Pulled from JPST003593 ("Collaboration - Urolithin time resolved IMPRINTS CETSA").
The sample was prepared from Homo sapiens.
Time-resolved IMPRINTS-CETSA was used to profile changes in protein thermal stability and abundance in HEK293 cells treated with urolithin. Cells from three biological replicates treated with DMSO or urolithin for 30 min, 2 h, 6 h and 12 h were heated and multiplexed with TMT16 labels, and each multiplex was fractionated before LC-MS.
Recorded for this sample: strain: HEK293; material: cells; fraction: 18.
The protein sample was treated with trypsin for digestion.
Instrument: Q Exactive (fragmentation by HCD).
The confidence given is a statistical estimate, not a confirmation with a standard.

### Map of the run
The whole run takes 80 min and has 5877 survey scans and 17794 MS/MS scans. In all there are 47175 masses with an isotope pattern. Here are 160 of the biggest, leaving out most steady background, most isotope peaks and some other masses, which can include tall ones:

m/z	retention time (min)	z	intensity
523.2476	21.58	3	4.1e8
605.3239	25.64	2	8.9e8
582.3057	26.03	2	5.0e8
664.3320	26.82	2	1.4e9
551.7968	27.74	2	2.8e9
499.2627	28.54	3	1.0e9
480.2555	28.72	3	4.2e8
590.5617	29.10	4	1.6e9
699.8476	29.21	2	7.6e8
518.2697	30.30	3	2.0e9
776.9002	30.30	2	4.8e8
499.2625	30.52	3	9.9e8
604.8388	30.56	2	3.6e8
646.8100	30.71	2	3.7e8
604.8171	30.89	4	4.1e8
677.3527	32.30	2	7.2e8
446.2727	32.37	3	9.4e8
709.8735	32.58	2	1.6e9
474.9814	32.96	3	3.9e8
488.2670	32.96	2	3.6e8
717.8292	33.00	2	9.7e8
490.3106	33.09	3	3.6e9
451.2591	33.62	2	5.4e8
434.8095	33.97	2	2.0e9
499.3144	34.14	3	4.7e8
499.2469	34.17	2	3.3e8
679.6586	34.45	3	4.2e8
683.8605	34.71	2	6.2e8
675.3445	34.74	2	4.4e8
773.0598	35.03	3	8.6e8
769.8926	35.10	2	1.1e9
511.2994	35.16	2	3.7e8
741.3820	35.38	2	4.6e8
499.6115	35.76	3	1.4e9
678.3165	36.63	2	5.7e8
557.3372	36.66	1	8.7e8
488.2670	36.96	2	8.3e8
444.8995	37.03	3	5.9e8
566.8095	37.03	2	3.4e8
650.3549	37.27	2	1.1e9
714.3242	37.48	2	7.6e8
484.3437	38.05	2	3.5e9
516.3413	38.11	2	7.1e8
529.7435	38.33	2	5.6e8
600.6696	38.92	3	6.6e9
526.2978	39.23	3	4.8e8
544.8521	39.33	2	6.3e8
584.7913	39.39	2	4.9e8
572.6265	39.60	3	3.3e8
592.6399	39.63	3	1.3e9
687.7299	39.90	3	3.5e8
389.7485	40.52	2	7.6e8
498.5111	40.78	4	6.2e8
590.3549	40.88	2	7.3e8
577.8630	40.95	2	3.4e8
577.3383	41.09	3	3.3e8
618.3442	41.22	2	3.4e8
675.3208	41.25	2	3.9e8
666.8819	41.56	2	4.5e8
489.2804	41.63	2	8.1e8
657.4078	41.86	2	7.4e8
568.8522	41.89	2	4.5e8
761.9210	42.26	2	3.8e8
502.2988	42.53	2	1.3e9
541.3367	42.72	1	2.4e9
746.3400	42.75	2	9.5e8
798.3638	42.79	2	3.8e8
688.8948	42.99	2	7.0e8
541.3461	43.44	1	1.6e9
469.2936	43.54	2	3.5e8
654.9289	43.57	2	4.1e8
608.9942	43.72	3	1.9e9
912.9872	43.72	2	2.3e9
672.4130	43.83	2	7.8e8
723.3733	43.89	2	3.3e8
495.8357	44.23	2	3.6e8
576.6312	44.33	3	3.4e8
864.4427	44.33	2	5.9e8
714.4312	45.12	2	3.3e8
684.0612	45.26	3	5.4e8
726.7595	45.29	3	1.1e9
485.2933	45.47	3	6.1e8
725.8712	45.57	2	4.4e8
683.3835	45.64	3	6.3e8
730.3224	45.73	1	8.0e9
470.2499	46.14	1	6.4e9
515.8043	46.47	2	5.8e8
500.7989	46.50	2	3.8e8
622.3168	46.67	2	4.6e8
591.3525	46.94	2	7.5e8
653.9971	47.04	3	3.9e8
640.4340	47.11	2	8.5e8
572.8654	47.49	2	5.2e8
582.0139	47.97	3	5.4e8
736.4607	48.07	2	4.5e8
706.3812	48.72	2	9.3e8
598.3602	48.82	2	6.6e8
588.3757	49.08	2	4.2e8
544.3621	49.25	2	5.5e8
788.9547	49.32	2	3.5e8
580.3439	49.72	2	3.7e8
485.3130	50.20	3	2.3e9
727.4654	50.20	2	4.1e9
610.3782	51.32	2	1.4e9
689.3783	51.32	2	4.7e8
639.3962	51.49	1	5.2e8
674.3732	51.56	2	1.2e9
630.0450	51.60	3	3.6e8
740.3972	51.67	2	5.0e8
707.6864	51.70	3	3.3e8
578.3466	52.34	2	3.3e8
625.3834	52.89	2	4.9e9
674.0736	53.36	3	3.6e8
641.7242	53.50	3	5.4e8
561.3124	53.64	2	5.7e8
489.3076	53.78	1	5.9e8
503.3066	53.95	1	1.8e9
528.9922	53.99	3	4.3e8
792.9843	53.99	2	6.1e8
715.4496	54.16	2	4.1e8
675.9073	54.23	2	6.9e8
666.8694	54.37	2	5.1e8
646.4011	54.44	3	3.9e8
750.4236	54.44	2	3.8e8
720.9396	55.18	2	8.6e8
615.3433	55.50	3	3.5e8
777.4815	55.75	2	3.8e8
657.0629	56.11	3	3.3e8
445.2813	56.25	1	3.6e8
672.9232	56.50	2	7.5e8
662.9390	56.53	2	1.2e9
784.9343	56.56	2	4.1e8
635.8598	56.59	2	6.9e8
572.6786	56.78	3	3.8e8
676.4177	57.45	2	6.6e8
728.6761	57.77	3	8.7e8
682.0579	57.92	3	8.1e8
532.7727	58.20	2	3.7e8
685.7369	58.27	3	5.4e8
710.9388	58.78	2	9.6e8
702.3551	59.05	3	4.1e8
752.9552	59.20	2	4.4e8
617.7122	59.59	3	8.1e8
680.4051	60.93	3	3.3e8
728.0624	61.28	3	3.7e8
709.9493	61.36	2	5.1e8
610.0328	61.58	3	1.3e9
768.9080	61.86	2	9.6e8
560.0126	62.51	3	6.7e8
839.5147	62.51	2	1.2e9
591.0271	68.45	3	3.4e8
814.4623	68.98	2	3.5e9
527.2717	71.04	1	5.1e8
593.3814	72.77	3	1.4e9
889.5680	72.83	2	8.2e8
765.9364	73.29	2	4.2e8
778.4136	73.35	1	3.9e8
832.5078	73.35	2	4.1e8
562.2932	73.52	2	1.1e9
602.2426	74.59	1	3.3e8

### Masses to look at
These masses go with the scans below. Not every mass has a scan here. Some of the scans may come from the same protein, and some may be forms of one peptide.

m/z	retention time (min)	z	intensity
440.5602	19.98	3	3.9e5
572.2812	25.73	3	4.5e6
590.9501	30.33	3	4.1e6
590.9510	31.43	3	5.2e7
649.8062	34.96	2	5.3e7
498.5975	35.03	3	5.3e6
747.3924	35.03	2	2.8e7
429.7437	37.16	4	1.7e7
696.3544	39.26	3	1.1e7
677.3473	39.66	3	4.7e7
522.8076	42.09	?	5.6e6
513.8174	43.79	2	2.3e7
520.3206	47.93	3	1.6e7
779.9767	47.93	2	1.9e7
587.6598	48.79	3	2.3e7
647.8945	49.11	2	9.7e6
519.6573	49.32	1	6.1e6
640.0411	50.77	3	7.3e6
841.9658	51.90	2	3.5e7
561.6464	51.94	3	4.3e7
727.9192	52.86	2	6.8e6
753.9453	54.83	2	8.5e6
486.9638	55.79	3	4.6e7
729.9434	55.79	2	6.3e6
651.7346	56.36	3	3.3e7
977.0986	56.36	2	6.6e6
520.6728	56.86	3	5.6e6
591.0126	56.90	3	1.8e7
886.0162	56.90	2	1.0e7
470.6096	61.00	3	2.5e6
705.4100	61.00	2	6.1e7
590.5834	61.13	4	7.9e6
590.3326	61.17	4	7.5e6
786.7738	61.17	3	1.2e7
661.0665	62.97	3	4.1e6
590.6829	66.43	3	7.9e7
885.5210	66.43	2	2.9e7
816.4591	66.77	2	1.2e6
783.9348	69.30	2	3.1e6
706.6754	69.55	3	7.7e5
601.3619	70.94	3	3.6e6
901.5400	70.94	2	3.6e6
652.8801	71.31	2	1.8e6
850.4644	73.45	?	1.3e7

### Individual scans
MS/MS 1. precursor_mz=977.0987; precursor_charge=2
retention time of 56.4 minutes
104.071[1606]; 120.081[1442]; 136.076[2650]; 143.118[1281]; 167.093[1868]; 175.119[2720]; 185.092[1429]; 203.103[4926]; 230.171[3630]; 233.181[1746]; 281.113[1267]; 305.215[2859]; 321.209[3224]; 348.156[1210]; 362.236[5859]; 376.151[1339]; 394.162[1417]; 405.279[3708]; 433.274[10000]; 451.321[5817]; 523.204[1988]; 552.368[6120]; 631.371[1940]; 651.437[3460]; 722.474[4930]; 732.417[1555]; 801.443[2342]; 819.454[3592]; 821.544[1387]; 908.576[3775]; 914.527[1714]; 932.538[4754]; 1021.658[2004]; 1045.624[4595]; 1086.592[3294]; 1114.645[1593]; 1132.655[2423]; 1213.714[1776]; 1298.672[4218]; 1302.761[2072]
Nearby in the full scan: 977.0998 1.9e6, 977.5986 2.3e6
Ranking:
  [TMTpro]-GAPTTSLISVAVTK[TMTpro] (prob. 0.99)
Annotation:
451.321,y1
552.368,y2
651.437,y3
722.474,y4
821.544,y5
908.576,y6
1021.658,y7
362.236,b1
433.274,b2
631.371,b4
732.417,b5
819.454,b6
932.538,b7
1045.624,b8
1132.655,b9
1302.761,b11
801.443,b6-18
914.527,b7-18
1114.645,b9-18
1213.714,b10-18
405.279,a2
185.092,internal TT-18
203.103,internal TT
305.215,intact tag

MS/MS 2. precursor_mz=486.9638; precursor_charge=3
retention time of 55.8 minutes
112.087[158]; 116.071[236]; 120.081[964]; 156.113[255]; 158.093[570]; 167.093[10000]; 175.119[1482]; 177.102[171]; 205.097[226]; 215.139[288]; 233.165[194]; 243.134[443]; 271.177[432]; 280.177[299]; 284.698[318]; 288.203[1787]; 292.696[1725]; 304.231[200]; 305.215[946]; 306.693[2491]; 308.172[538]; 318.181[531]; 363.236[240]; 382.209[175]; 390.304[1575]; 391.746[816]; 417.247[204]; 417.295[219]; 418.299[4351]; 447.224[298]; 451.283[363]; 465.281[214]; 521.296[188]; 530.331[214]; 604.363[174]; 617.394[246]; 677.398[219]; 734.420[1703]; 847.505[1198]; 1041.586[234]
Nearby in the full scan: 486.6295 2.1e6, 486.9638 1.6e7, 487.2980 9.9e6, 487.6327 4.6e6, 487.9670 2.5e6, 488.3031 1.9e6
Ranking:
  [TMTpro]-LH[Carbamidomethyl]LGFIEIR (prob. 0.90)
Annotation:
175.119,y1
288.203,y2
417.247,y3
530.331,y4
677.398,y5
734.420,y6
847.505,y7
1041.586,y8
521.296,y8^2+
418.299,b1
306.693,b2^2+
363.236,b3^2+
391.746,b4^2+
465.281,b5^2+
158.093,y1-17
271.177,y2-17
390.304,a1
177.102,internal GF-28
205.097,internal GF
215.139,internal IE-28
243.134,internal IE
280.177,internal H[Carbamidomethyl]L-28
308.172,internal H[Carbamidomethyl]L
318.181,internal LGF
447.224,internal GFIE
112.087,Imm-R-17
120.081,Imm-F
305.215,intact tag

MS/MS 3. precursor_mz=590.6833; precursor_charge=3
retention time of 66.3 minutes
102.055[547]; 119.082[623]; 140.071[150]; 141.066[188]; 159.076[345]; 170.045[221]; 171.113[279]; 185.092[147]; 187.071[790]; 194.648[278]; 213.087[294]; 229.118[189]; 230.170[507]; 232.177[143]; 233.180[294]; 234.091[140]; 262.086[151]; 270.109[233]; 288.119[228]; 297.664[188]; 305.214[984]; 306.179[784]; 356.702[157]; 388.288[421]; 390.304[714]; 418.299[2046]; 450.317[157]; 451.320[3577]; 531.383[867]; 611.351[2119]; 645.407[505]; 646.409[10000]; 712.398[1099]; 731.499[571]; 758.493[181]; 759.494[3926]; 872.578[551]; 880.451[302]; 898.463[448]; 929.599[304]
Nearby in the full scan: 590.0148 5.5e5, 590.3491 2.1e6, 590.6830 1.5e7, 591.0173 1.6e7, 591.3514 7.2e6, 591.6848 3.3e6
Ranking:
  [TMTpro]-ILDILGETC[Carbamidomethyl]K[TMTpro] (prob. 0.99)
Annotation:
451.320,y1
611.351,y2
306.179,y2^2+
712.398,y3
356.702,y3^2+
898.463,y5
418.299,b1
531.383,b2
646.409,b3
759.494,b4
872.578,b5
929.599,b6
297.664,y2-17^2+
880.451,y5-18
390.304,a1
731.499,a4
159.076,internal GE-28
171.113,internal LG
187.071,internal GE
229.118,internal LD
234.091,internal TC[Carbamidomethyl]-28
262.086,internal TC[Carbamidomethyl]
270.109,internal GET-18
288.119,internal GET
102.055,Imm-E
305.214,intact tag

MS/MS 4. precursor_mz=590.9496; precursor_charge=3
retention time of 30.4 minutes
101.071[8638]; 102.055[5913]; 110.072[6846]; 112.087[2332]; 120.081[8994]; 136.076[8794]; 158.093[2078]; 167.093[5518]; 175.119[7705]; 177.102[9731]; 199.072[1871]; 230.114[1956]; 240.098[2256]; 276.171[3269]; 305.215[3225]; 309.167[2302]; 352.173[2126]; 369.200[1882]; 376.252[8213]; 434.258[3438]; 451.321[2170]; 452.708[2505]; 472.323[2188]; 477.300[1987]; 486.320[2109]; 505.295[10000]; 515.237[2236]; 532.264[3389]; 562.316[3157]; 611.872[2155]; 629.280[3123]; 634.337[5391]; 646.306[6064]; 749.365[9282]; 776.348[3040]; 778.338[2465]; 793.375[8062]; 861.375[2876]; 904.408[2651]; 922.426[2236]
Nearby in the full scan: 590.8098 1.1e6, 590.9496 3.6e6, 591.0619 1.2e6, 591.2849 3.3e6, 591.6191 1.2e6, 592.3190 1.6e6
Ranking:
  [TMTpro]-AEEDTQFNYH[Carbamidomethyl]R (prob. 0.90)
Annotation:
175.119,y1
369.200,y2
532.264,y3
646.306,y4
793.375,y5
376.252,b1
505.295,b2
634.337,b3
749.365,b4
158.093,y1-17
352.173,y2-17
515.237,y3-17
629.280,y4-17
776.348,y5-17
904.408,y6-17
452.708,y6-17^2+
477.300,a2
230.114,internal TQ
101.071,Imm-Q
102.055,Imm-E
110.072,Imm-H
112.087,Imm-R-17
120.081,Imm-F
136.076,Imm-Y
305.215,intact tag

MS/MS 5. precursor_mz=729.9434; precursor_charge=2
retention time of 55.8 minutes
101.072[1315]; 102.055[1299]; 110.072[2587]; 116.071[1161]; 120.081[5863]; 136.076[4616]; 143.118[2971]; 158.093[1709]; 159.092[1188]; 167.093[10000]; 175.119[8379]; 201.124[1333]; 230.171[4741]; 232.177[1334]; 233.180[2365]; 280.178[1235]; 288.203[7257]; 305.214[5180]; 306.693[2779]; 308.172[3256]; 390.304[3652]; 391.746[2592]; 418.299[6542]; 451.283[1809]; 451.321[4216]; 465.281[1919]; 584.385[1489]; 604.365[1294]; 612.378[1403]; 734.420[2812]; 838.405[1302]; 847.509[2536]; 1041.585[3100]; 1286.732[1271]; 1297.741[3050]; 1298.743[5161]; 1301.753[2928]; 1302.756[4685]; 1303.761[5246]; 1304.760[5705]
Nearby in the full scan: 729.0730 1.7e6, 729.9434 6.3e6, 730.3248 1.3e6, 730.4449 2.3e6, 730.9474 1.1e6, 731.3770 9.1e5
The same neutral mass as scan 2, at another charge and at about the same time. Shared peaks include that scan's b1, b4^2+, b5^2+, y1, y2, y6, y7 and y8.
Ranking:
  [TMTpro]-LH[Carbamidomethyl]LGFIEIR (prob. 0.90)
Annotation:
175.119,y1
288.203,y2
734.420,y6
847.509,y7
1041.585,y8
418.299,b1
612.378,b2
391.746,b4^2+
465.281,b5^2+
158.093,y1-17
390.304,a1
584.385,a2
102.055,Imm-E
110.072,Imm-H
120.081,Imm-F
305.214,intact tag

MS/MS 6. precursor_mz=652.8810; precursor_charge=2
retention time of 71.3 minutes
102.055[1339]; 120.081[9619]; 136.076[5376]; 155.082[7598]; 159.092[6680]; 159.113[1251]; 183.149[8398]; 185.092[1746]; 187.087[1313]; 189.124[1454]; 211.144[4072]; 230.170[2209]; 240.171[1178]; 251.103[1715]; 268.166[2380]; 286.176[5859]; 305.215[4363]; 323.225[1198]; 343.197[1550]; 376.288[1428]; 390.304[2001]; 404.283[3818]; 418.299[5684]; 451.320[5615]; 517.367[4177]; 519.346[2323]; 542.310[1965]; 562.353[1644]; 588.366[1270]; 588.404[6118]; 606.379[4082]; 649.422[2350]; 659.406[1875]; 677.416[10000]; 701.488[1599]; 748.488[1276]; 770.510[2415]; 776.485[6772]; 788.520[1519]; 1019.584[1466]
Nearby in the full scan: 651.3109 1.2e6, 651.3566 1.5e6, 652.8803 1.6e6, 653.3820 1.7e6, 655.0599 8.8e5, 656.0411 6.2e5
Ranking:
  [TMTpro]-ITSAVWGPLG (prob. 0.99)
Annotation:
189.124,y2
286.176,y3
343.197,y4
418.299,b1
519.346,b2
606.379,b3
677.416,b4
776.485,b5
1019.584,b7
268.166,y3-18
588.366,b3-18
659.406,b4-18
390.304,a1
649.422,a4
748.488,a5
159.092,Imm-W
305.215,intact tag

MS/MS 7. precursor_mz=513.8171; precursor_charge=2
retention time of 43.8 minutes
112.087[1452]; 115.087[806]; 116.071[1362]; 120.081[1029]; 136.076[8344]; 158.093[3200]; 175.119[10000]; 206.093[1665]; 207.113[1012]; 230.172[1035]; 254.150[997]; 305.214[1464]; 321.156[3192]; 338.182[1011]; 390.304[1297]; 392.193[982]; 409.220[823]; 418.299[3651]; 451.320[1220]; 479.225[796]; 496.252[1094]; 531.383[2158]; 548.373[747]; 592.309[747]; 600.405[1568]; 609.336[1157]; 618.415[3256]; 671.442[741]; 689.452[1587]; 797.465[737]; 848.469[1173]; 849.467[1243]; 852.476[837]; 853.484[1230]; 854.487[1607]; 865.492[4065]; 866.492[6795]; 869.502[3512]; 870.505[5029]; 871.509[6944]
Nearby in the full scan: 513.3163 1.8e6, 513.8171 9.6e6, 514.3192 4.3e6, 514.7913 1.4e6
Ranking:
  [TMTpro]-LLSHGVP (prob. 0.95)
Annotation:
116.071,y1
409.220,y4
496.252,y5
609.336,y6
418.299,b1
531.383,b2
618.415,b3
254.150,y3-18
600.405,b3-18
390.304,a1
305.214,intact tag

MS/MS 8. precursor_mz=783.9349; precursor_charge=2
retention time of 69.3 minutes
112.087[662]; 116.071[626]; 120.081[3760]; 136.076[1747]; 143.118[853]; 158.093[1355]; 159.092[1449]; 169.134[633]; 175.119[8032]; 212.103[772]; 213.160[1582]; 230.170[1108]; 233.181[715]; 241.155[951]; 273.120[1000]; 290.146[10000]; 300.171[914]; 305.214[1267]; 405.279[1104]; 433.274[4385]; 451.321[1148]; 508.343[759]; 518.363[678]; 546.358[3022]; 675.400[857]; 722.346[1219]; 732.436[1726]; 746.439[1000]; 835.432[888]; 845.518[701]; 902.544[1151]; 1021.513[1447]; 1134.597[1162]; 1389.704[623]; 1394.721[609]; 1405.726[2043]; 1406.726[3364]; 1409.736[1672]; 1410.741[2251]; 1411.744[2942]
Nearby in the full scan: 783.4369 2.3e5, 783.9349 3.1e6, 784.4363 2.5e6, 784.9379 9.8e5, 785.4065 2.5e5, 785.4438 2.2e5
Ranking:
  [TMTpro]-QIWLGLFDDR (prob. 0.99)
Annotation:
175.119,y1
290.146,y2
722.346,y6
835.432,y7
1021.513,y8
1134.597,y9
433.274,b1
546.358,b2
732.436,b3
845.518,b4
902.544,b5
158.093,y1-17
273.120,y2-17
405.279,a1
518.363,a2
300.171,internal IW
112.087,Imm-R-17
120.081,Imm-F
159.092,Imm-W
305.214,intact tag

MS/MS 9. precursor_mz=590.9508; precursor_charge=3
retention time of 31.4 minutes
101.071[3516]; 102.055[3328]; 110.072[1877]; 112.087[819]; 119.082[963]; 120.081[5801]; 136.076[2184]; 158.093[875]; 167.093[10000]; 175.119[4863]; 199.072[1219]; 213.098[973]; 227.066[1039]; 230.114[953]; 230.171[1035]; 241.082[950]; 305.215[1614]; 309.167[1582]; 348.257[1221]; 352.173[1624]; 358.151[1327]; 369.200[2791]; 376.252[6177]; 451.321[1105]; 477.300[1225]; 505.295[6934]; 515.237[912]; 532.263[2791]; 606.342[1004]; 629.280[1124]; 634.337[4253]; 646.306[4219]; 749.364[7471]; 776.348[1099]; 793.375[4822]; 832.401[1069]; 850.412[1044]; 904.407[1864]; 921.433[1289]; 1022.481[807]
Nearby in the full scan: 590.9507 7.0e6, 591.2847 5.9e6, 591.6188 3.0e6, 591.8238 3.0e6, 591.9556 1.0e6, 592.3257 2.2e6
The same precursor as scan 4. The peaks in common include scan 4's b2, b3, b4, y1, y2, y3, y4 and y5.
Ranking:
  [TMTpro]-AEEDTQFNYH[Carbamidomethyl]R (prob. 0.90)
Annotation:
175.119,y1
369.200,y2
532.263,y3
646.306,y4
793.375,y5
921.433,y6
1022.481,y7
376.252,b1
505.295,b2
634.337,b3
749.364,b4
850.412,b5
158.093,y1-17
352.173,y2-17
515.237,y3-17
629.280,y4-17
776.348,y5-17
904.407,y6-17
832.401,b5-18
348.257,a1
477.300,a2
606.342,a3
230.114,internal TQ
358.151,internal YH[Carbamidomethyl]
101.071,Imm-Q
102.055,Imm-E
110.072,Imm-H
112.087,Imm-R-17
120.081,Imm-F
136.076,Imm-Y
305.215,intact tag

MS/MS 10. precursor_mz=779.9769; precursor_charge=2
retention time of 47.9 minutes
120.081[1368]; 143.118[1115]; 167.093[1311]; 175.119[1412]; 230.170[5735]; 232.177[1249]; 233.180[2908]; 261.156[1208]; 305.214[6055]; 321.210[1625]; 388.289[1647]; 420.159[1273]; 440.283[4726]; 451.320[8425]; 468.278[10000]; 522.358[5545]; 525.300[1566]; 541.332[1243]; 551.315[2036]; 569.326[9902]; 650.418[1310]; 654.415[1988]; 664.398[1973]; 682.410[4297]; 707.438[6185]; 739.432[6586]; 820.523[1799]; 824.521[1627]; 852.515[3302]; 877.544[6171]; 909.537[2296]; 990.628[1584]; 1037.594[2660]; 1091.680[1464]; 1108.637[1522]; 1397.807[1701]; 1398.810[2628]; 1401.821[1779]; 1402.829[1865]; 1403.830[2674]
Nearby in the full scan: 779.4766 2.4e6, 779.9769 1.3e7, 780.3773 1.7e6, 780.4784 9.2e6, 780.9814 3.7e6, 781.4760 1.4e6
Ranking:
  [TMTpro]-YTIGLGQAK[TMTpro] (prob. 0.99)
Annotation:
451.320,y1
522.358,y2
650.418,y3
707.438,y4
820.523,y5
877.544,y6
990.628,y7
1091.680,y8
468.278,b1
569.326,b2
682.410,b3
739.432,b4
852.515,b5
909.537,b6
1037.594,b7
1108.637,b8
551.315,b2-18
664.398,b3-18
440.283,a1
541.332,a2
654.415,a3
824.521,a5
305.214,intact tag

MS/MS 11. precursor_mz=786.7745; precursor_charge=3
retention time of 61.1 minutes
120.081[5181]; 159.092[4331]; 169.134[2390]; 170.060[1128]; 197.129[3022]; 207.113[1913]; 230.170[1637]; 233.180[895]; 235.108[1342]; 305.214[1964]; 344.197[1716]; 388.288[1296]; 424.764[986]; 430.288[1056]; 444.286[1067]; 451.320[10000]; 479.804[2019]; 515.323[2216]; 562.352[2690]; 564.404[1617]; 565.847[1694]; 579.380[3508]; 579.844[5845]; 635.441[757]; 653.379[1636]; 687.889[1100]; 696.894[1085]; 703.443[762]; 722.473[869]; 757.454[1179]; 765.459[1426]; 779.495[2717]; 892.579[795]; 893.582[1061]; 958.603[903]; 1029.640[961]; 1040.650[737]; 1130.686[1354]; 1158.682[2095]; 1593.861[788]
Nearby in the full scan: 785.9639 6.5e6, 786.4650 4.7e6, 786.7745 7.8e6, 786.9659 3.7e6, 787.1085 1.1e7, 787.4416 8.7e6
Ranking:
  [TMTpro]-RLEALAAEFSSNWQK[TMTpro] (prob. 0.99)
Annotation:
451.320,y1
579.380,y2
765.459,y3
703.443,b3
444.286,b5^2+
958.603,b6
479.804,b6^2+
1029.640,b7
515.323,b7^2+
1158.682,b8
579.844,b8^2+
653.379,b9^2+
696.894,b10^2+
1593.861,b12
562.352,y2-17
757.454,b4-17
687.889,b10-18^2+
1130.686,a8
207.113,internal FS-28
235.108,internal FS
120.081,Imm-F
159.092,Imm-W
305.214,intact tag

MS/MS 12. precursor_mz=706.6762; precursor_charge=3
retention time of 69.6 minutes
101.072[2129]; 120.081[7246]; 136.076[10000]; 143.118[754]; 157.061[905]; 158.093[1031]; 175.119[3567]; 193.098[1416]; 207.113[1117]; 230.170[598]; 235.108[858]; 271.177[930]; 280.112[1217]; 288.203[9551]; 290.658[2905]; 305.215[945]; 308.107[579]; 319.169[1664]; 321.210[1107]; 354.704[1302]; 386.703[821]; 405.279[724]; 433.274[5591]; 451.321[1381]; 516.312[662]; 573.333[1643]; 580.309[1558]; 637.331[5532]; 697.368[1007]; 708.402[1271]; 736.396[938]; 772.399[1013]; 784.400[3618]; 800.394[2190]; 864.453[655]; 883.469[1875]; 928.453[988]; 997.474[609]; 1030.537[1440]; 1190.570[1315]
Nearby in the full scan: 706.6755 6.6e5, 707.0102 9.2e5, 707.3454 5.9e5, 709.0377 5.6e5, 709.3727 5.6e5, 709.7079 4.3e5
Ranking:
  [TMTpro]-QM[Oxidation]GYQC[Carbamidomethyl]FVSFFDLR (prob. 0.99)
Annotation:
175.119,y1
288.203,y2
697.368,y5
784.400,y6
883.469,y7
1030.537,y8
1190.570,y9
433.274,b1
580.309,b2
637.331,b3
800.394,b4
928.453,b5
158.093,y1-17
271.177,y2-17
516.312,b2-64
573.333,b3-64
736.396,b4-64
864.453,b5-64
405.279,a1
772.399,a4
207.113,internal SF-28
235.108,internal SF
280.112,internal C[Carbamidomethyl]F-28
308.107,internal C[Carbamidomethyl]F
101.072,Imm-Q
120.081,Imm-F
136.076,Imm-Y
305.215,intact tag

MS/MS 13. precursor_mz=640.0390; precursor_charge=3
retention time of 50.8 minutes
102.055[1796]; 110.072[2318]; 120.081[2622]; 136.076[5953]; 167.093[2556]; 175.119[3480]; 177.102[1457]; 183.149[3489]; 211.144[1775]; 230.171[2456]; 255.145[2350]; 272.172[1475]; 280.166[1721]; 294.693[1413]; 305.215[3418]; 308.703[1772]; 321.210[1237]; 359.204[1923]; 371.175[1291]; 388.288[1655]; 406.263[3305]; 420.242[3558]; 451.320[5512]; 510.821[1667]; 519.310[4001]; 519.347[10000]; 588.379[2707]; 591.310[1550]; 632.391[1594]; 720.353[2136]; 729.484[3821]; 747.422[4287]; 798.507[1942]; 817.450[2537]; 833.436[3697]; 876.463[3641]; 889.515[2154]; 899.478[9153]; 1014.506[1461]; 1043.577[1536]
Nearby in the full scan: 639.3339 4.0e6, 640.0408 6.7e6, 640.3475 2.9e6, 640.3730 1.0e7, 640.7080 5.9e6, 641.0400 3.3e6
Ranking:
  [TMTpro]-TLPLC[Carbamidomethyl]VIGGDHK[TMTpro] (prob. 0.99)
Annotation:
451.320,y1
588.379,y2
294.693,y2^2+
817.450,y5
406.263,b1
519.347,b2
729.484,b4
889.515,b5
371.175,internal PLC[Carbamidomethyl]
110.072,Imm-H
305.215,intact tag

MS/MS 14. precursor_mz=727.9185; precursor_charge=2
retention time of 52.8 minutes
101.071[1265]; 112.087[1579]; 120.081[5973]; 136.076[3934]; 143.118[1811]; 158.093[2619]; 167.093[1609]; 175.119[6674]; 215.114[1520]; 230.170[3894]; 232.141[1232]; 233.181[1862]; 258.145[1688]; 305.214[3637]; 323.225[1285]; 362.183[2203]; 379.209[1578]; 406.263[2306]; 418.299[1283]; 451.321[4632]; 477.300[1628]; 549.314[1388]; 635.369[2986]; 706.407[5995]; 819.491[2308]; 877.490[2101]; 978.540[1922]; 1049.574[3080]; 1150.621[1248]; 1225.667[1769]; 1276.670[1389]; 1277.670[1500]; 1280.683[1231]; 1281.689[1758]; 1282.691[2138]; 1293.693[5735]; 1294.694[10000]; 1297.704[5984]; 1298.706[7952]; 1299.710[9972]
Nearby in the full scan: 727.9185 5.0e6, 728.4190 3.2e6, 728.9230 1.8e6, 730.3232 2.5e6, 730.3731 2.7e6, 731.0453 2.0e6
Ranking:
  [TMTpro]-TATGAISAVFGR (prob. 0.99)
Annotation:
175.119,y1
232.141,y2
379.209,y3
549.314,y5
877.490,y9
978.540,y10
1049.574,y11
406.263,b1
477.300,b2
635.369,b4
706.407,b5
819.491,b6
158.093,y1-17
215.114,y2-17
362.183,y3-17
258.145,internal SAV
112.087,Imm-R-17
120.081,Imm-F
305.214,intact tag

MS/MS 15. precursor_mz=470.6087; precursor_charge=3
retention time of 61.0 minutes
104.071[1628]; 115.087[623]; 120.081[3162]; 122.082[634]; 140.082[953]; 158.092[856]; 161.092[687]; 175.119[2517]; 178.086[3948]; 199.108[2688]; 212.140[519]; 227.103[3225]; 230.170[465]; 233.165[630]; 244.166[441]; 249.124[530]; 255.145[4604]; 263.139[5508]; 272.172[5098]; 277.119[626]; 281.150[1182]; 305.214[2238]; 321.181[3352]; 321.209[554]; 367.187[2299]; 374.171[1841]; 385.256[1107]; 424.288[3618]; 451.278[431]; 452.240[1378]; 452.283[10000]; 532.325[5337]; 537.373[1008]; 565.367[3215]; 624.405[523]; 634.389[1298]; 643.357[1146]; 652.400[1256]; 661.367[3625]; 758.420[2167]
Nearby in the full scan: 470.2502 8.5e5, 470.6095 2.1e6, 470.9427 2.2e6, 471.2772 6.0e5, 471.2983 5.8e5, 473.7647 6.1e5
Ranking:
  [TMTpro]-FLSPEFIPR (prob. 0.99)
Annotation:
175.119,y1
272.172,y2
385.256,y3
532.325,y4
661.367,y5
758.420,y6
452.283,b1
565.367,b2
652.400,b3
158.092,y1-17
255.145,y2-17
643.357,y5-18
634.389,b3-18
424.288,a1
537.373,a2
624.405,a3
199.108,internal PE-28
227.103,internal PE
249.124,internal EF-28
277.119,internal EF
374.171,internal PEF
120.081,Imm-F
305.214,intact tag

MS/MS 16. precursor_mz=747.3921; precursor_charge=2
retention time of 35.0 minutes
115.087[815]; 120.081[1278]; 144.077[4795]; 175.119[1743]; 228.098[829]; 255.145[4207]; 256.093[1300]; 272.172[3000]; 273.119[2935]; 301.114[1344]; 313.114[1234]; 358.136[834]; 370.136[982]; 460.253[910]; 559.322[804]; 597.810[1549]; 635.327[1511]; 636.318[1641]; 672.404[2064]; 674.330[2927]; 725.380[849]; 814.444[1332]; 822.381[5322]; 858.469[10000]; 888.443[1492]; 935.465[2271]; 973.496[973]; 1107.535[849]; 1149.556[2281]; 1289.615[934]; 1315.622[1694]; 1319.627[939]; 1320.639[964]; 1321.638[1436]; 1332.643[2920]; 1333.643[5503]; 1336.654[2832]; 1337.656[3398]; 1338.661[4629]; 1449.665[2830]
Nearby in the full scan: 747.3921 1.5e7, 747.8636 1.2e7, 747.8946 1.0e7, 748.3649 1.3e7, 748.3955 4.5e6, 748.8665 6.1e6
Ranking:
  [TMTpro]-SEDGEIVSTPR (prob. 0.99)
Annotation:
175.119,y1
272.172,y2
460.253,y4
559.322,y5
672.404,y6
858.469,y8
973.496,y9
636.318,b3
822.381,b5
935.465,b6
255.145,y2-17

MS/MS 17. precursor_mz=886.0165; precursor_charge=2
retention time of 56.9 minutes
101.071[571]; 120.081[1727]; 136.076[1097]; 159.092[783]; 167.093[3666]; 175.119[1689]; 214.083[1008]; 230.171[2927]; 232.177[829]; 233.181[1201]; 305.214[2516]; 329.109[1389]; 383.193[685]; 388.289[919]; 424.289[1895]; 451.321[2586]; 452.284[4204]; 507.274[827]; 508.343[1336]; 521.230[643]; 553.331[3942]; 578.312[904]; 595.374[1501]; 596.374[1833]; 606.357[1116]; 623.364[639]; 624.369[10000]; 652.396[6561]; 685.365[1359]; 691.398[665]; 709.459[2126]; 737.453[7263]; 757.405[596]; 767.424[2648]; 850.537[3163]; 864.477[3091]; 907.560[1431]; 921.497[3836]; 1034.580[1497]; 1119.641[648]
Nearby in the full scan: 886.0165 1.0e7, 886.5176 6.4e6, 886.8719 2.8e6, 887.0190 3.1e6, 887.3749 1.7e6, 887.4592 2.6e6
Ranking:
  [TMTpro]-FTAIIGPN[Deamidated]GSGK[TMTpro] (prob. 0.99)
Annotation:
451.321,y1
508.343,y2
595.374,y3
652.396,y4
767.424,y5
864.477,y6
921.497,y7
1034.580,y8
452.284,b1
553.331,b2
624.369,b3
737.453,b4
850.537,b5
907.560,b6
1119.641,b8
606.357,b3-18
424.289,a1
596.374,a3
709.459,a4
383.193,internal IGPN[Deamidated]
120.081,Imm-F
305.214,intact tag

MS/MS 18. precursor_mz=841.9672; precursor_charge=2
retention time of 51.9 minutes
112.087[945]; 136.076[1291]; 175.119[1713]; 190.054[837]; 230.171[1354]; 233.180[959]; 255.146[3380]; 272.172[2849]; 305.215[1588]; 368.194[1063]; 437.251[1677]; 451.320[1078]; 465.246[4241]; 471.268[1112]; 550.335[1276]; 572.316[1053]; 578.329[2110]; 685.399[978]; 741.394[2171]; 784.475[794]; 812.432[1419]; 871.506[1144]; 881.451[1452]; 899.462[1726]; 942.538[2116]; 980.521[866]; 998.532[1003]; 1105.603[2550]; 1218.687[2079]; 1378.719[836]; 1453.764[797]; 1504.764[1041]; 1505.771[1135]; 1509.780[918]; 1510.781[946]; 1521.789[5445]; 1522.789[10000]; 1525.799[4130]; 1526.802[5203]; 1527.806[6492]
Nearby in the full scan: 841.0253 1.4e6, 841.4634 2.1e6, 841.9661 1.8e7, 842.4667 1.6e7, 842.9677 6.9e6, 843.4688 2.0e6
Ranking:
  [TMTpro]-C[Carbamidomethyl]LYASVLTAQPR (prob. 0.99)
Annotation:
175.119,y1
272.172,y2
471.268,y4
572.316,y5
685.399,y6
784.475,y7
871.506,y8
942.538,y9
1105.603,y10
1218.687,y11
465.246,b1
578.329,b2
741.394,b3
812.432,b4
899.462,b5
998.532,b6
255.146,y2-17
881.451,b5-18
980.521,b6-18
437.251,a1
550.335,a2
112.087,Imm-R-17
136.076,Imm-Y
305.215,intact tag

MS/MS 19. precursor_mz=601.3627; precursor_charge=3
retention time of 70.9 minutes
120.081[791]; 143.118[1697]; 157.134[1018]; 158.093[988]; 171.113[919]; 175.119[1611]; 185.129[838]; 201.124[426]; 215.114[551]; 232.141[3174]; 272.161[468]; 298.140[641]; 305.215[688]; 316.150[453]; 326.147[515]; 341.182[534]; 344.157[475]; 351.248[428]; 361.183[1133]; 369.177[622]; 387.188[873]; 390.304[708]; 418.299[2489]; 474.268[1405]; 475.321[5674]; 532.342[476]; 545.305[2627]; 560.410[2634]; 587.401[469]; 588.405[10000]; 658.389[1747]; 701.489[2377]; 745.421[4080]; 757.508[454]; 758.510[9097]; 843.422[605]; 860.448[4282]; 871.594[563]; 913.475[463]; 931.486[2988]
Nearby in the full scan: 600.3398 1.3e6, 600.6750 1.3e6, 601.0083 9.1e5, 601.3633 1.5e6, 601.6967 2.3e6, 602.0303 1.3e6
Ranking:
  [TMTpro]-LGLLGLAN[Deamidated]SLAIEGR (prob. 0.99)
Annotation:
175.119,y1
232.141,y2
361.183,y3
474.268,y4
545.305,y5
658.389,y6
745.421,y7
860.448,y8
931.486,y9
418.299,b1
475.321,b2
588.405,b3
701.489,b4
758.510,b5
871.594,b6
158.093,y1-17
215.114,y2-17
344.157,y3-17
843.422,y8-17
913.475,y9-18
390.304,a1
560.410,a3
143.118,internal GL-28
157.134,internal LA-28
171.113,internal GL
185.129,internal LA
201.124,internal SL
272.161,internal SLA
298.140,internal N[Deamidated]SL-18
316.150,internal N[Deamidated]SL
387.188,internal LAN[Deamidated]S
305.215,intact tag

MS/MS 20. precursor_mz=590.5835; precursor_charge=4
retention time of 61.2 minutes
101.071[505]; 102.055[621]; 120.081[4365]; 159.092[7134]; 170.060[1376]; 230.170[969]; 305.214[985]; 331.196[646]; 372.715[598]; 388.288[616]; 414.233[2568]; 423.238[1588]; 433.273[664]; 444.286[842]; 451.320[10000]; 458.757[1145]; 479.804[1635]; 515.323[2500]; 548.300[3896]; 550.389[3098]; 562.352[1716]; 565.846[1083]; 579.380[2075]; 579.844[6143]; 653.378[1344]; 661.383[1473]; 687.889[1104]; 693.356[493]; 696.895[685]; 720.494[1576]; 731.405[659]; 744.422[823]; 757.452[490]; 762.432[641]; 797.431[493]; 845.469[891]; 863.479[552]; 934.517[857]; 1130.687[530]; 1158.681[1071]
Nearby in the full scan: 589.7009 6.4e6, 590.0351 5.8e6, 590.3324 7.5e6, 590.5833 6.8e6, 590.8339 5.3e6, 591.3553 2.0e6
Ranking:
  [TMTpro]-RLEALAAEFSSNWQK[TMTpro] picked at isotope +1 (prob. 0.99)
Annotation:
451.320,y1
579.380,y2
444.286,b5^2+
479.804,b6^2+
515.323,b7^2+
1158.681,b8
579.844,b8^2+
653.378,b9^2+
696.895,b10^2+
797.431,b12^2+
562.352,y2-17
757.452,b4-17
687.889,b10-18^2+
731.405,b11-18^2+
1130.687,a8
101.071,Imm-Q
102.055,Imm-E
120.081,Imm-F
159.092,Imm-W
305.214,intact tag

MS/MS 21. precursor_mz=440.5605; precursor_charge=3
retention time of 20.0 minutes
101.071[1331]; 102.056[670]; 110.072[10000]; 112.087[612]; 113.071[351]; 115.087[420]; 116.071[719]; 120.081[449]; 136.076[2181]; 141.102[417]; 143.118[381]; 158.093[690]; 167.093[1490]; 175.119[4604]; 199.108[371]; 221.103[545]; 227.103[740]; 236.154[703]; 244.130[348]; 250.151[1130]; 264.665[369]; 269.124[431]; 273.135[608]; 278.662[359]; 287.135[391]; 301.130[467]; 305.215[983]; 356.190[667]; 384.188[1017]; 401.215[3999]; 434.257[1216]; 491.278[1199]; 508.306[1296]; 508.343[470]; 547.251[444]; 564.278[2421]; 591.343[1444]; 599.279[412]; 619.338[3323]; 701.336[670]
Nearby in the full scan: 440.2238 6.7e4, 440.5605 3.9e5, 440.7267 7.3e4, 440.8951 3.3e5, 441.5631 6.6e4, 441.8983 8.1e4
Ranking:
  [TMTpro]-EGQHYPER (prob. 0.99)
Annotation:
175.119,y1
401.215,y3
564.278,y4
701.336,y5
434.257,b1
491.278,b2
619.338,b3
158.093,y1-17
287.135,y2-17
384.188,y3-17
547.251,y4-17
591.343,a3
199.108,internal PE-28
227.103,internal PE
273.135,internal HY-28
301.130,internal HY
101.071,Imm-Q
102.056,Imm-E
110.072,Imm-H
112.087,Imm-R-17
136.076,Imm-Y
305.215,intact tag

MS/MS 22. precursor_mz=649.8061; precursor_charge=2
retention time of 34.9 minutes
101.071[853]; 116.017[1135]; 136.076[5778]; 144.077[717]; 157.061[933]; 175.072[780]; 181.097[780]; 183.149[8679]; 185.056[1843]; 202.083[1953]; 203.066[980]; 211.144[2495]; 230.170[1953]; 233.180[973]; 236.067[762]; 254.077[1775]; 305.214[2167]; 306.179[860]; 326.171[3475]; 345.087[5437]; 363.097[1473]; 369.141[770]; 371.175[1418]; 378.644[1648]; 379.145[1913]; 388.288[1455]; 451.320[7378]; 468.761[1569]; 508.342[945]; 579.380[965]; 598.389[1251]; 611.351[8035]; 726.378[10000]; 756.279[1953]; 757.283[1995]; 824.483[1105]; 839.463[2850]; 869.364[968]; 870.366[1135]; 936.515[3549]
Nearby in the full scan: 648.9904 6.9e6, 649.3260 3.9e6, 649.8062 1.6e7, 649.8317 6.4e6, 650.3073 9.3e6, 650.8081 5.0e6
Ranking:
  DSC[Carbamidomethyl]PLDC[Carbamidomethyl]K[TMTpro] (prob. 0.99)
Annotation:
451.320,y1
611.351,y2
726.378,y3
839.463,y4
936.515,y5
468.761,y5^2+
203.066,b2
363.097,b3
185.056,b2-18
345.087,b3-18
175.072,a2
183.149,internal PL-28
211.144,internal PL
326.171,internal PLD
371.175,internal C[Carbamidomethyl]PL
305.214,intact tag

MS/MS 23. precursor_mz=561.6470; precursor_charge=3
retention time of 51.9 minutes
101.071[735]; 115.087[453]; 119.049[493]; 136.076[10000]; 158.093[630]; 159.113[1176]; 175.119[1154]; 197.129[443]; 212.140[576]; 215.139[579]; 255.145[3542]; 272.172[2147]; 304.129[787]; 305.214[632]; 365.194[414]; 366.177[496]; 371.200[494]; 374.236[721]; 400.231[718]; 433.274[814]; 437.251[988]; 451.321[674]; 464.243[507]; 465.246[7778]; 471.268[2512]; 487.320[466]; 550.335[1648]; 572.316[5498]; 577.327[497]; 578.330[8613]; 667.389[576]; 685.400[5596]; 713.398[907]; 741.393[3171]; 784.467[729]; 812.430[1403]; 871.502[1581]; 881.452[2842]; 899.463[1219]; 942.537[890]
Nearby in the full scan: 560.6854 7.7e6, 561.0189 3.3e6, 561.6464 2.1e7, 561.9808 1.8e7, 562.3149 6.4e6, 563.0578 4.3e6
The same neutral mass as scan 18, at another charge and at about the same time. The peaks in common include that scan's y1, y2, y4, y5, y6, y7, y8 and y9.
Ranking:
  [TMTpro]-C[Carbamidomethyl]LYASVLTAQPR (prob. 0.99)
Annotation:
175.119,y1
272.172,y2
400.231,y3
471.268,y4
572.316,y5
685.400,y6
784.467,y7
871.502,y8
942.537,y9
465.246,b1
578.330,b2
741.393,b3
812.430,b4
899.463,b5
158.093,y1-17
255.145,y2-17
667.389,y6-18
881.452,b5-18
437.251,a1
550.335,a2
713.398,a3
197.129,internal LT-18
215.139,internal LT
101.071,Imm-Q
136.076,Imm-Y
305.214,intact tag

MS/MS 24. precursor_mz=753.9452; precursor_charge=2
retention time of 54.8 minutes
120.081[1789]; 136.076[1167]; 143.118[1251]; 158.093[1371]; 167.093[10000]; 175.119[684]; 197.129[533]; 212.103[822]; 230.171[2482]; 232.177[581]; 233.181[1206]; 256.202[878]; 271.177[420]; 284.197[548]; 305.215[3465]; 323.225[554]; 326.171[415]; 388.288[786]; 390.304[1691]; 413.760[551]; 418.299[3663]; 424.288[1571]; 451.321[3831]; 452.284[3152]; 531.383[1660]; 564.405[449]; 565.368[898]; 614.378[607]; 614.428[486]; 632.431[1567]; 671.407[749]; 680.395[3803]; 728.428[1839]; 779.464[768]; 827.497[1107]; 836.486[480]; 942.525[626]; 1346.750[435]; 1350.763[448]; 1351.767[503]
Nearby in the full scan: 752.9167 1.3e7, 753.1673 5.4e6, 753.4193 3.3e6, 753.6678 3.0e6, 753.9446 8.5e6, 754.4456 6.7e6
Ranking:
  [TMTpro]-FIDVGGYK[TMTpro] (prob. 0.99)
Annotation:
451.321,y1
614.378,y2
671.407,y3
728.428,y4
827.497,y5
942.525,y6
452.284,b1
565.368,b2
680.395,b3
779.464,b4
836.486,b5
424.288,a1
120.081,Imm-F
136.076,Imm-Y
305.215,intact tag

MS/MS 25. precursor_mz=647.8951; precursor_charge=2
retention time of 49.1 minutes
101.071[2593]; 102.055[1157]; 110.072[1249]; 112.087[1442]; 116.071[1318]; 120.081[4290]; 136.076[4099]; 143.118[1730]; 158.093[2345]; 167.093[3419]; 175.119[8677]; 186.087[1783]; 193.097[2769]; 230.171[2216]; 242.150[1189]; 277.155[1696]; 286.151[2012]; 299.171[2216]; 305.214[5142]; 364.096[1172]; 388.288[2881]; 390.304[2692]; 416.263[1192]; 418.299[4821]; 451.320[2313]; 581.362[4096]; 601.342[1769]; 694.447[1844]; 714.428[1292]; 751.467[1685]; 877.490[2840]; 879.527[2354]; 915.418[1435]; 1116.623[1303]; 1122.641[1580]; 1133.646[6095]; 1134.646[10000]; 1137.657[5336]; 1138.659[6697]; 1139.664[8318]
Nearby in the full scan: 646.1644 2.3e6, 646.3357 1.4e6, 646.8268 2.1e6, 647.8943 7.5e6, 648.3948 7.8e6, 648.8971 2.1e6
Ranking:
  [TMTpro]-IYLGQLQR (prob. 0.99)
Annotation:
175.119,y1
416.263,y3
601.342,y5
714.428,y6
877.490,y7
418.299,b1
581.362,b2
694.447,b3
751.467,b4
879.527,b5
158.093,y1-17
286.151,y2-17
390.304,a1
299.171,internal LGQ
101.071,Imm-Q
112.087,Imm-R-17
136.076,Imm-Y
305.214,intact tag

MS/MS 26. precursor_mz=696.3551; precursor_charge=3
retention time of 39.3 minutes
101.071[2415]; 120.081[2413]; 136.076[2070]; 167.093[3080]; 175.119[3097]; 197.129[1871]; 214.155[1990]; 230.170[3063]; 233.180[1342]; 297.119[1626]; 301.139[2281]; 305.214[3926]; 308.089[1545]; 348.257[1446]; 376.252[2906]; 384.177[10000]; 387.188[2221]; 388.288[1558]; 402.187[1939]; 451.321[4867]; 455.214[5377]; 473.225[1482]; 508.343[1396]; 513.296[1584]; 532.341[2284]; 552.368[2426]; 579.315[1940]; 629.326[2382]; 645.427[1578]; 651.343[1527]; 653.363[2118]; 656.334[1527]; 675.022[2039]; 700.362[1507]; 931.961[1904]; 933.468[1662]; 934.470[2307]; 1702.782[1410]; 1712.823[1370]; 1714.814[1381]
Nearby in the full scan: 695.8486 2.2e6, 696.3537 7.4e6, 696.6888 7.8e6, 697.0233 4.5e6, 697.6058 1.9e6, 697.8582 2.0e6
Ranking:
  [TMTpro]-AVGIWH[Carbamidomethyl]C[Carbamidomethyl]GSC[Carbamidomethyl]M[Oxidation]K[TMTpro] (prob. 0.40)
Annotation:
451.321,y1
376.252,b1
532.341,b3
645.427,b4
513.296,b6^2+
656.334,b9-18^2+
348.257,a1
675.022,p-64^3+
305.214,intact tag

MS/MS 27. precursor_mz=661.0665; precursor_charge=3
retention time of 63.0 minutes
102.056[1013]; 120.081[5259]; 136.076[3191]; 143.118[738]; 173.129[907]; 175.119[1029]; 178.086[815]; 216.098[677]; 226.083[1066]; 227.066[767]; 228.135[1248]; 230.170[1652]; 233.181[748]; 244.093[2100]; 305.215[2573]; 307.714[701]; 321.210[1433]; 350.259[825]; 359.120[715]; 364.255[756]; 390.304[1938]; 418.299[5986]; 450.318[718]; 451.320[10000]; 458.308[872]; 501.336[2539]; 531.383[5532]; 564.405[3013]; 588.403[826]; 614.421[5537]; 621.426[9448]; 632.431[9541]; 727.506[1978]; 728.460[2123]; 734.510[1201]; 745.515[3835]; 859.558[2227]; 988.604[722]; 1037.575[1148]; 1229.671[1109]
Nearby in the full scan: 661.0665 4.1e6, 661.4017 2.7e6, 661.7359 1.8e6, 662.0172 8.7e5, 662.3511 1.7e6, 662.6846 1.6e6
Ranking:
  [TMTpro]-ILTINEDGSLGLK[TMTpro] (prob. 0.99)
Annotation:
451.320,y1
564.405,y2
621.426,y3
734.510,y4
418.299,b1
531.383,b2
632.431,b3
745.515,b4
859.558,b5
988.604,b6
614.421,b3-18
727.506,b4-18
1229.671,b9-18
390.304,a1
216.098,internal NE-28
226.083,internal NE-18
228.135,internal IN
244.093,internal NE
359.120,internal NED
102.056,Imm-E
305.215,intact tag

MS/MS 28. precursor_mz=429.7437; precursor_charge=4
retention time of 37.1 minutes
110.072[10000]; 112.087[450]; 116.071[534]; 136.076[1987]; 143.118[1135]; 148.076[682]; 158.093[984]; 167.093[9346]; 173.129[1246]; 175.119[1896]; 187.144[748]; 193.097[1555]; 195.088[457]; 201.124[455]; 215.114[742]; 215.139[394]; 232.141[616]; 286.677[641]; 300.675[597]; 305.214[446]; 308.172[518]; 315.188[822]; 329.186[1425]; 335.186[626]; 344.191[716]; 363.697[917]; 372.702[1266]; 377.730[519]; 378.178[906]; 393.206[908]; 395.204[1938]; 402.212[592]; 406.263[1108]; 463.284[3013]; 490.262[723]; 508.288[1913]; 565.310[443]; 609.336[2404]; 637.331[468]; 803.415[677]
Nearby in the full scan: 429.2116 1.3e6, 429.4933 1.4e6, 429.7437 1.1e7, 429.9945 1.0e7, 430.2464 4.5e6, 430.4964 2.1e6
Ranking:
  [TMTpro]-TGHSLLH[Carbamidomethyl]TLYGR (prob. 0.90)
Annotation:
175.119,y1
232.141,y2
395.204,y3
508.288,y4
609.336,y5
803.415,y6
402.212,y6^2+
406.263,b1
463.284,b2
300.675,b3^2+
344.191,b4^2+
158.093,y1-17
215.114,y2-17
378.178,y3-17
393.206,y6-18^2+
335.186,b4-18^2+
167.093,internal GH-28
173.129,internal SL-28
187.144,internal TL-28
195.088,internal GH
201.124,internal SL
215.139,internal TL
308.172,internal LH[Carbamidomethyl]
110.072,Imm-H
112.087,Imm-R-17
136.076,Imm-Y
305.214,intact tag

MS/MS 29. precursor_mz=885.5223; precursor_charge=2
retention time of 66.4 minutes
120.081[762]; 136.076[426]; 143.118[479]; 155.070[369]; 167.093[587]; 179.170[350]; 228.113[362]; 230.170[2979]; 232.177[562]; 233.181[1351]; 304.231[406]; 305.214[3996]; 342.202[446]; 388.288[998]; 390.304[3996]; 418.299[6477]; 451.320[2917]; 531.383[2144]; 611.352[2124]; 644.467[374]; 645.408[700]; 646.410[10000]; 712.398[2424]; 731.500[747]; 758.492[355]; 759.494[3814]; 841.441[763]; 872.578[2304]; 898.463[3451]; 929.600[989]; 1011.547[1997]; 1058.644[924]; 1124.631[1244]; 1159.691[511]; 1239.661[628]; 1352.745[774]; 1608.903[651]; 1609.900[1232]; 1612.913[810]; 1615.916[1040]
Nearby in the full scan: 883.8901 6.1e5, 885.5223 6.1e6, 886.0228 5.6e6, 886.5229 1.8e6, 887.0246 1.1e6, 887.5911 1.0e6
Same neutral mass as scan 3, in a different charge state and at about the same time. Recurring here: scan 3's b3, b4, b5, b6, y1, y2, y3 and y5.
Ranking:
  [TMTpro]-ILDILGETC[Carbamidomethyl]K[TMTpro] (prob. 0.99)
Annotation:
451.320,y1
611.352,y2
712.398,y3
841.441,y4
898.463,y5
1011.547,y6
1124.631,y7
1239.661,y8
1352.745,y9
418.299,b1
531.383,b2
646.410,b3
759.494,b4
872.578,b5
929.600,b6
1058.644,b7
1159.691,b8
390.304,a1
731.500,a4
342.202,internal LDI
305.214,intact tag

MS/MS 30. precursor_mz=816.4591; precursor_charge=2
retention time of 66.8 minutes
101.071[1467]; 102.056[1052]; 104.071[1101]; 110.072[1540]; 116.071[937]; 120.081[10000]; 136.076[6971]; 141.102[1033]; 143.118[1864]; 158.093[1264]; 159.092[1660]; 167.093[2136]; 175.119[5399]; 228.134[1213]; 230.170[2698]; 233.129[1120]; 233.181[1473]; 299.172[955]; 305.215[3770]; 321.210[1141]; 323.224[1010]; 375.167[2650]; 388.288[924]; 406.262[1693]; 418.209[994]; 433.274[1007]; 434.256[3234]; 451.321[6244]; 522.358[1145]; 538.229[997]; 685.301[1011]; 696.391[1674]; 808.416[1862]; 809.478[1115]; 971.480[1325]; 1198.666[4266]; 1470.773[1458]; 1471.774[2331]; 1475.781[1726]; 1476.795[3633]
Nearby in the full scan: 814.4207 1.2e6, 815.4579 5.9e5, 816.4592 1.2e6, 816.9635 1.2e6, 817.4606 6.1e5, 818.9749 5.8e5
Ranking:
  [TMTpro]-EPYNYFLLLR (prob. 0.90)
Annotation:
175.119,y1
1198.666,y9
434.256,b1
808.416,b4
971.480,b5
158.093,y1-17
406.262,a1
375.167,internal PYN
538.229,internal PYNY
685.301,internal PYNYF
102.056,Imm-E
120.081,Imm-F
136.076,Imm-Y
305.215,intact tag

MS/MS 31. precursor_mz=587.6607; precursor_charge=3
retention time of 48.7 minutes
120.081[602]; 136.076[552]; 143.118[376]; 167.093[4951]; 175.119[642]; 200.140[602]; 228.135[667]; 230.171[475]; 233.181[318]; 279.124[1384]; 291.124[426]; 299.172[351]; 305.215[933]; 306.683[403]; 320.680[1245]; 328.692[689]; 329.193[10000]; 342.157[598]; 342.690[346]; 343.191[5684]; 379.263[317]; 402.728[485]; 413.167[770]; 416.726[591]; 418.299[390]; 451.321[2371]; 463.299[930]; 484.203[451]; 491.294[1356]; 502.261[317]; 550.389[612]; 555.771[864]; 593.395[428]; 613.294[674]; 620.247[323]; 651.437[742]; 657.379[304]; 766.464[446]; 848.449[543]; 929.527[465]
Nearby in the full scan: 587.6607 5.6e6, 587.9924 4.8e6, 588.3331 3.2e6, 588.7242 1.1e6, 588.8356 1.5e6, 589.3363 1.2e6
Ranking:
  [TMTpro]-WH[Carbamidomethyl]FYDTVK[TMTpro] (prob. 0.90)
Annotation:
451.321,y1
550.389,y2
651.437,y3
766.464,y4
929.527,y5
491.294,b1
343.191,b2^2+
416.726,b3^2+
555.771,b5^2+
463.299,a1
657.379,a2
620.247,internal H[Carbamidomethyl]FYD
120.081,Imm-F
136.076,Imm-Y
305.215,intact tag

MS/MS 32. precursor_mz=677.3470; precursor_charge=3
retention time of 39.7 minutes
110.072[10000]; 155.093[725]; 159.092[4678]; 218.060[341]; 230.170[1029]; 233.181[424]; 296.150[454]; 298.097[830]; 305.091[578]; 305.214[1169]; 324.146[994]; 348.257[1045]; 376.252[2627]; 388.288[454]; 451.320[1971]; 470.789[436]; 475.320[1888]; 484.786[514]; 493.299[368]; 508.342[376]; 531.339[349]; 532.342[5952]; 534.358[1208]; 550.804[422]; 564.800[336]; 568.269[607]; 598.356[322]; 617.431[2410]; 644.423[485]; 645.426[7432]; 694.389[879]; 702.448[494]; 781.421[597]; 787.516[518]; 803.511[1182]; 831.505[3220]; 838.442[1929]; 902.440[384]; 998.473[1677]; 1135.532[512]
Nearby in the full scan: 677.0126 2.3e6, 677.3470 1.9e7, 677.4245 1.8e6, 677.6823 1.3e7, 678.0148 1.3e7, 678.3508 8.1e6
Ranking:
  [TMTpro]-AVGIWHC[Carbamidomethyl]GSC[Carbamidomethyl]M[Oxidation]K[TMTpro] (prob. 0.99)
Annotation:
451.320,y1
598.356,y2
902.440,y5
376.252,b1
475.320,b2
532.342,b3
645.426,b4
831.505,b5
484.786,b6^2+
564.800,b7^2+
534.358,y2-64
694.389,y3-64
781.421,y4-64
838.442,y5-64
998.473,y6-64
1135.532,y7-64
348.257,a1
617.431,a4
803.511,a5
218.060,internal C[Carbamidomethyl]G
296.150,internal WH-28
298.097,internal HC[Carbamidomethyl]
305.091,internal C[Carbamidomethyl]GS
324.146,internal WH
110.072,Imm-H
159.092,Imm-W
305.214,intact tag

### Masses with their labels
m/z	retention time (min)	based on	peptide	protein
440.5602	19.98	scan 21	[TMTpro]-EGQHYPER	SAFB
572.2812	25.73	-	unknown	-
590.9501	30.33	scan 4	[TMTpro]-AEEDTQFNYH[Carbamidomethyl]R	SMC1A
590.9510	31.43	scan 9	[TMTpro]-AEEDTQFNYH[Carbamidomethyl]R	SMC1A
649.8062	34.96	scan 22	DSC[Carbamidomethyl]PLDC[Carbamidomethyl]K[TMTpro]	SRSF3
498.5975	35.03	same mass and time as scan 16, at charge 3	[TMTpro]-SEDGEIVSTPR	NUP160
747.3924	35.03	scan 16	[TMTpro]-SEDGEIVSTPR	NUP160
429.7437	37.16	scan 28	[TMTpro]-TGHSLLH[Carbamidomethyl]TLYGR	SDHA
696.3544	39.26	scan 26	[TMTpro]-AVGIWH[Carbamidomethyl]C[Carbamidomethyl]GSC[Carbamidomethyl]M[Oxidation]K[TMTpro] (only a guess)	RPL37A, if the peptide is right
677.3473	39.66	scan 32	[TMTpro]-AVGIWHC[Carbamidomethyl]GSC[Carbamidomethyl]M[Oxidation]K[TMTpro]	RPL37A
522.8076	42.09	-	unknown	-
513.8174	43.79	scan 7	[TMTpro]-LLSHGVP	NUP160
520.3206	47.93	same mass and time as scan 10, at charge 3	[TMTpro]-YTIGLGQAK[TMTpro]	HMGCS1
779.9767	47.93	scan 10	[TMTpro]-YTIGLGQAK[TMTpro]	HMGCS1
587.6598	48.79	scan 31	[TMTpro]-WH[Carbamidomethyl]FYDTVK[TMTpro]	SDHA
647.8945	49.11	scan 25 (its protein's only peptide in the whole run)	[TMTpro]-IYLGQLQR	SUDS3 (rests on one peptide)
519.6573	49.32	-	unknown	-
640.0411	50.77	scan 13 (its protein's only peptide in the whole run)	[TMTpro]-TLPLC[Carbamidomethyl]VIGGDHK[TMTpro]	NUP37 (rests on one peptide)
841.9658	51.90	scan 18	[TMTpro]-C[Carbamidomethyl]LYASVLTAQPR	EEF2
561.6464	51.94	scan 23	[TMTpro]-C[Carbamidomethyl]LYASVLTAQPR	EEF2
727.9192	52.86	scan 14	[TMTpro]-TATGAISAVFGR	TRRAP
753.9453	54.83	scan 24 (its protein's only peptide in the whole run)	[TMTpro]-FIDVGGYK[TMTpro]	PPP1R10 (rests on one peptide)
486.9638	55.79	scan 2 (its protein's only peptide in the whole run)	[TMTpro]-LH[Carbamidomethyl]LGFIEIR	LUC7L2 (rests on one peptide)
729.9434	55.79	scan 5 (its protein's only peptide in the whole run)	[TMTpro]-LH[Carbamidomethyl]LGFIEIR	LUC7L2 (rests on one peptide)
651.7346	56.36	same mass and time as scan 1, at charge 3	[TMTpro]-GAPTTSLISVAVTK[TMTpro]	ALDH7A1
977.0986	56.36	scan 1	[TMTpro]-GAPTTSLISVAVTK[TMTpro]	ALDH7A1
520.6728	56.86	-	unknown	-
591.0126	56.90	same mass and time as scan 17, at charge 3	[TMTpro]-FTAIIGPN[Deamidated]GSGK[TMTpro]	SMC1A
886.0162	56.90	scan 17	[TMTpro]-FTAIIGPN[Deamidated]GSGK[TMTpro]	SMC1A
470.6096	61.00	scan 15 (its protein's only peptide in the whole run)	[TMTpro]-FLSPEFIPR	MRPL19 (rests on one peptide)
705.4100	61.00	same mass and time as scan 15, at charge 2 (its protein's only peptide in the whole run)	[TMTpro]-FLSPEFIPR	MRPL19 (rests on one peptide)
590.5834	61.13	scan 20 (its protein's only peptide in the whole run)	[TMTpro]-RLEALAAEFSSNWQK[TMTpro] picked at isotope +1	SUN2 (rests on one peptide)
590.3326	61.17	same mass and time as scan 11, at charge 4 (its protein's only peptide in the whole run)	[TMTpro]-RLEALAAEFSSNWQK[TMTpro]	SUN2 (rests on one peptide)
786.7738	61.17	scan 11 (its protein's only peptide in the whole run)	[TMTpro]-RLEALAAEFSSNWQK[TMTpro]	SUN2 (rests on one peptide)
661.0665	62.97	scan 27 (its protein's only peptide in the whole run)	[TMTpro]-ILTINEDGSLGLK[TMTpro]	ZNF148 (rests on one peptide)
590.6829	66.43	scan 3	[TMTpro]-ILDILGETC[Carbamidomethyl]K[TMTpro]	SAFB (or a close relative)
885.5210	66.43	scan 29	[TMTpro]-ILDILGETC[Carbamidomethyl]K[TMTpro]	SAFB (or a close relative)
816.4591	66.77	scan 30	[TMTpro]-EPYNYFLLLR	TRRAP
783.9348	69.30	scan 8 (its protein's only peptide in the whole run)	[TMTpro]-QIWLGLFDDR	AGFG1 (rests on one peptide)
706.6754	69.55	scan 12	[TMTpro]-QM[Oxidation]GYQC[Carbamidomethyl]FVSFFDLR	EIF3I
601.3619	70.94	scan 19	[TMTpro]-LGLLGLAN[Deamidated]SLAIEGR	HSD17B4
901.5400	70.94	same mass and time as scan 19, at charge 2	[TMTpro]-LGLLGLAN[Deamidated]SLAIEGR	HSD17B4
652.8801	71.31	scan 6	[TMTpro]-ITSAVWGPLG	EIF3I
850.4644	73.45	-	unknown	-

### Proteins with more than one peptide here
- Scans 3, 21 and 29: 2 peptides of Scaffold attachment factor B1 (SAFB, Q15424). These scans cover residues 217-226 and 776-783 of its 915 residues. 1 of the peptides could also come from a close relative.
- Scans 4, 9 and 17: 2 peptides of Structural maintenance of chromosomes protein 1A (SMC1A, Q14683). These scans cover residues 27-38 and 178-188 of its 1233 residues.
- Scans 6 and 12: 2 peptides of Eukaryotic translation initiation factor 3 subunit I (EIF3I, Q13347). These scans cover residues 115-128 and 149-158 of its 325 residues.
- Scans 7 and 16: 2 peptides of Nuclear pore complex protein Nup160 (NUP160, Q12769). These scans cover residues 949-959 and 1314-1320 of its 1436 residues.
- Scans 14 and 30: 2 peptides of Transformation/transcription domain-associated protein (TRRAP, Q9Y4A5). These scans cover residues 752-761 and 2063-2074 of its 3859 residues.
- Scans 28 and 31: 2 peptides of Succinate dehydrogenase [ubiquinone] flavoprotein subunit, mitochondrial (SDHA, P31040). These scans cover residues 121-128 and 196-207 of its 664 residues.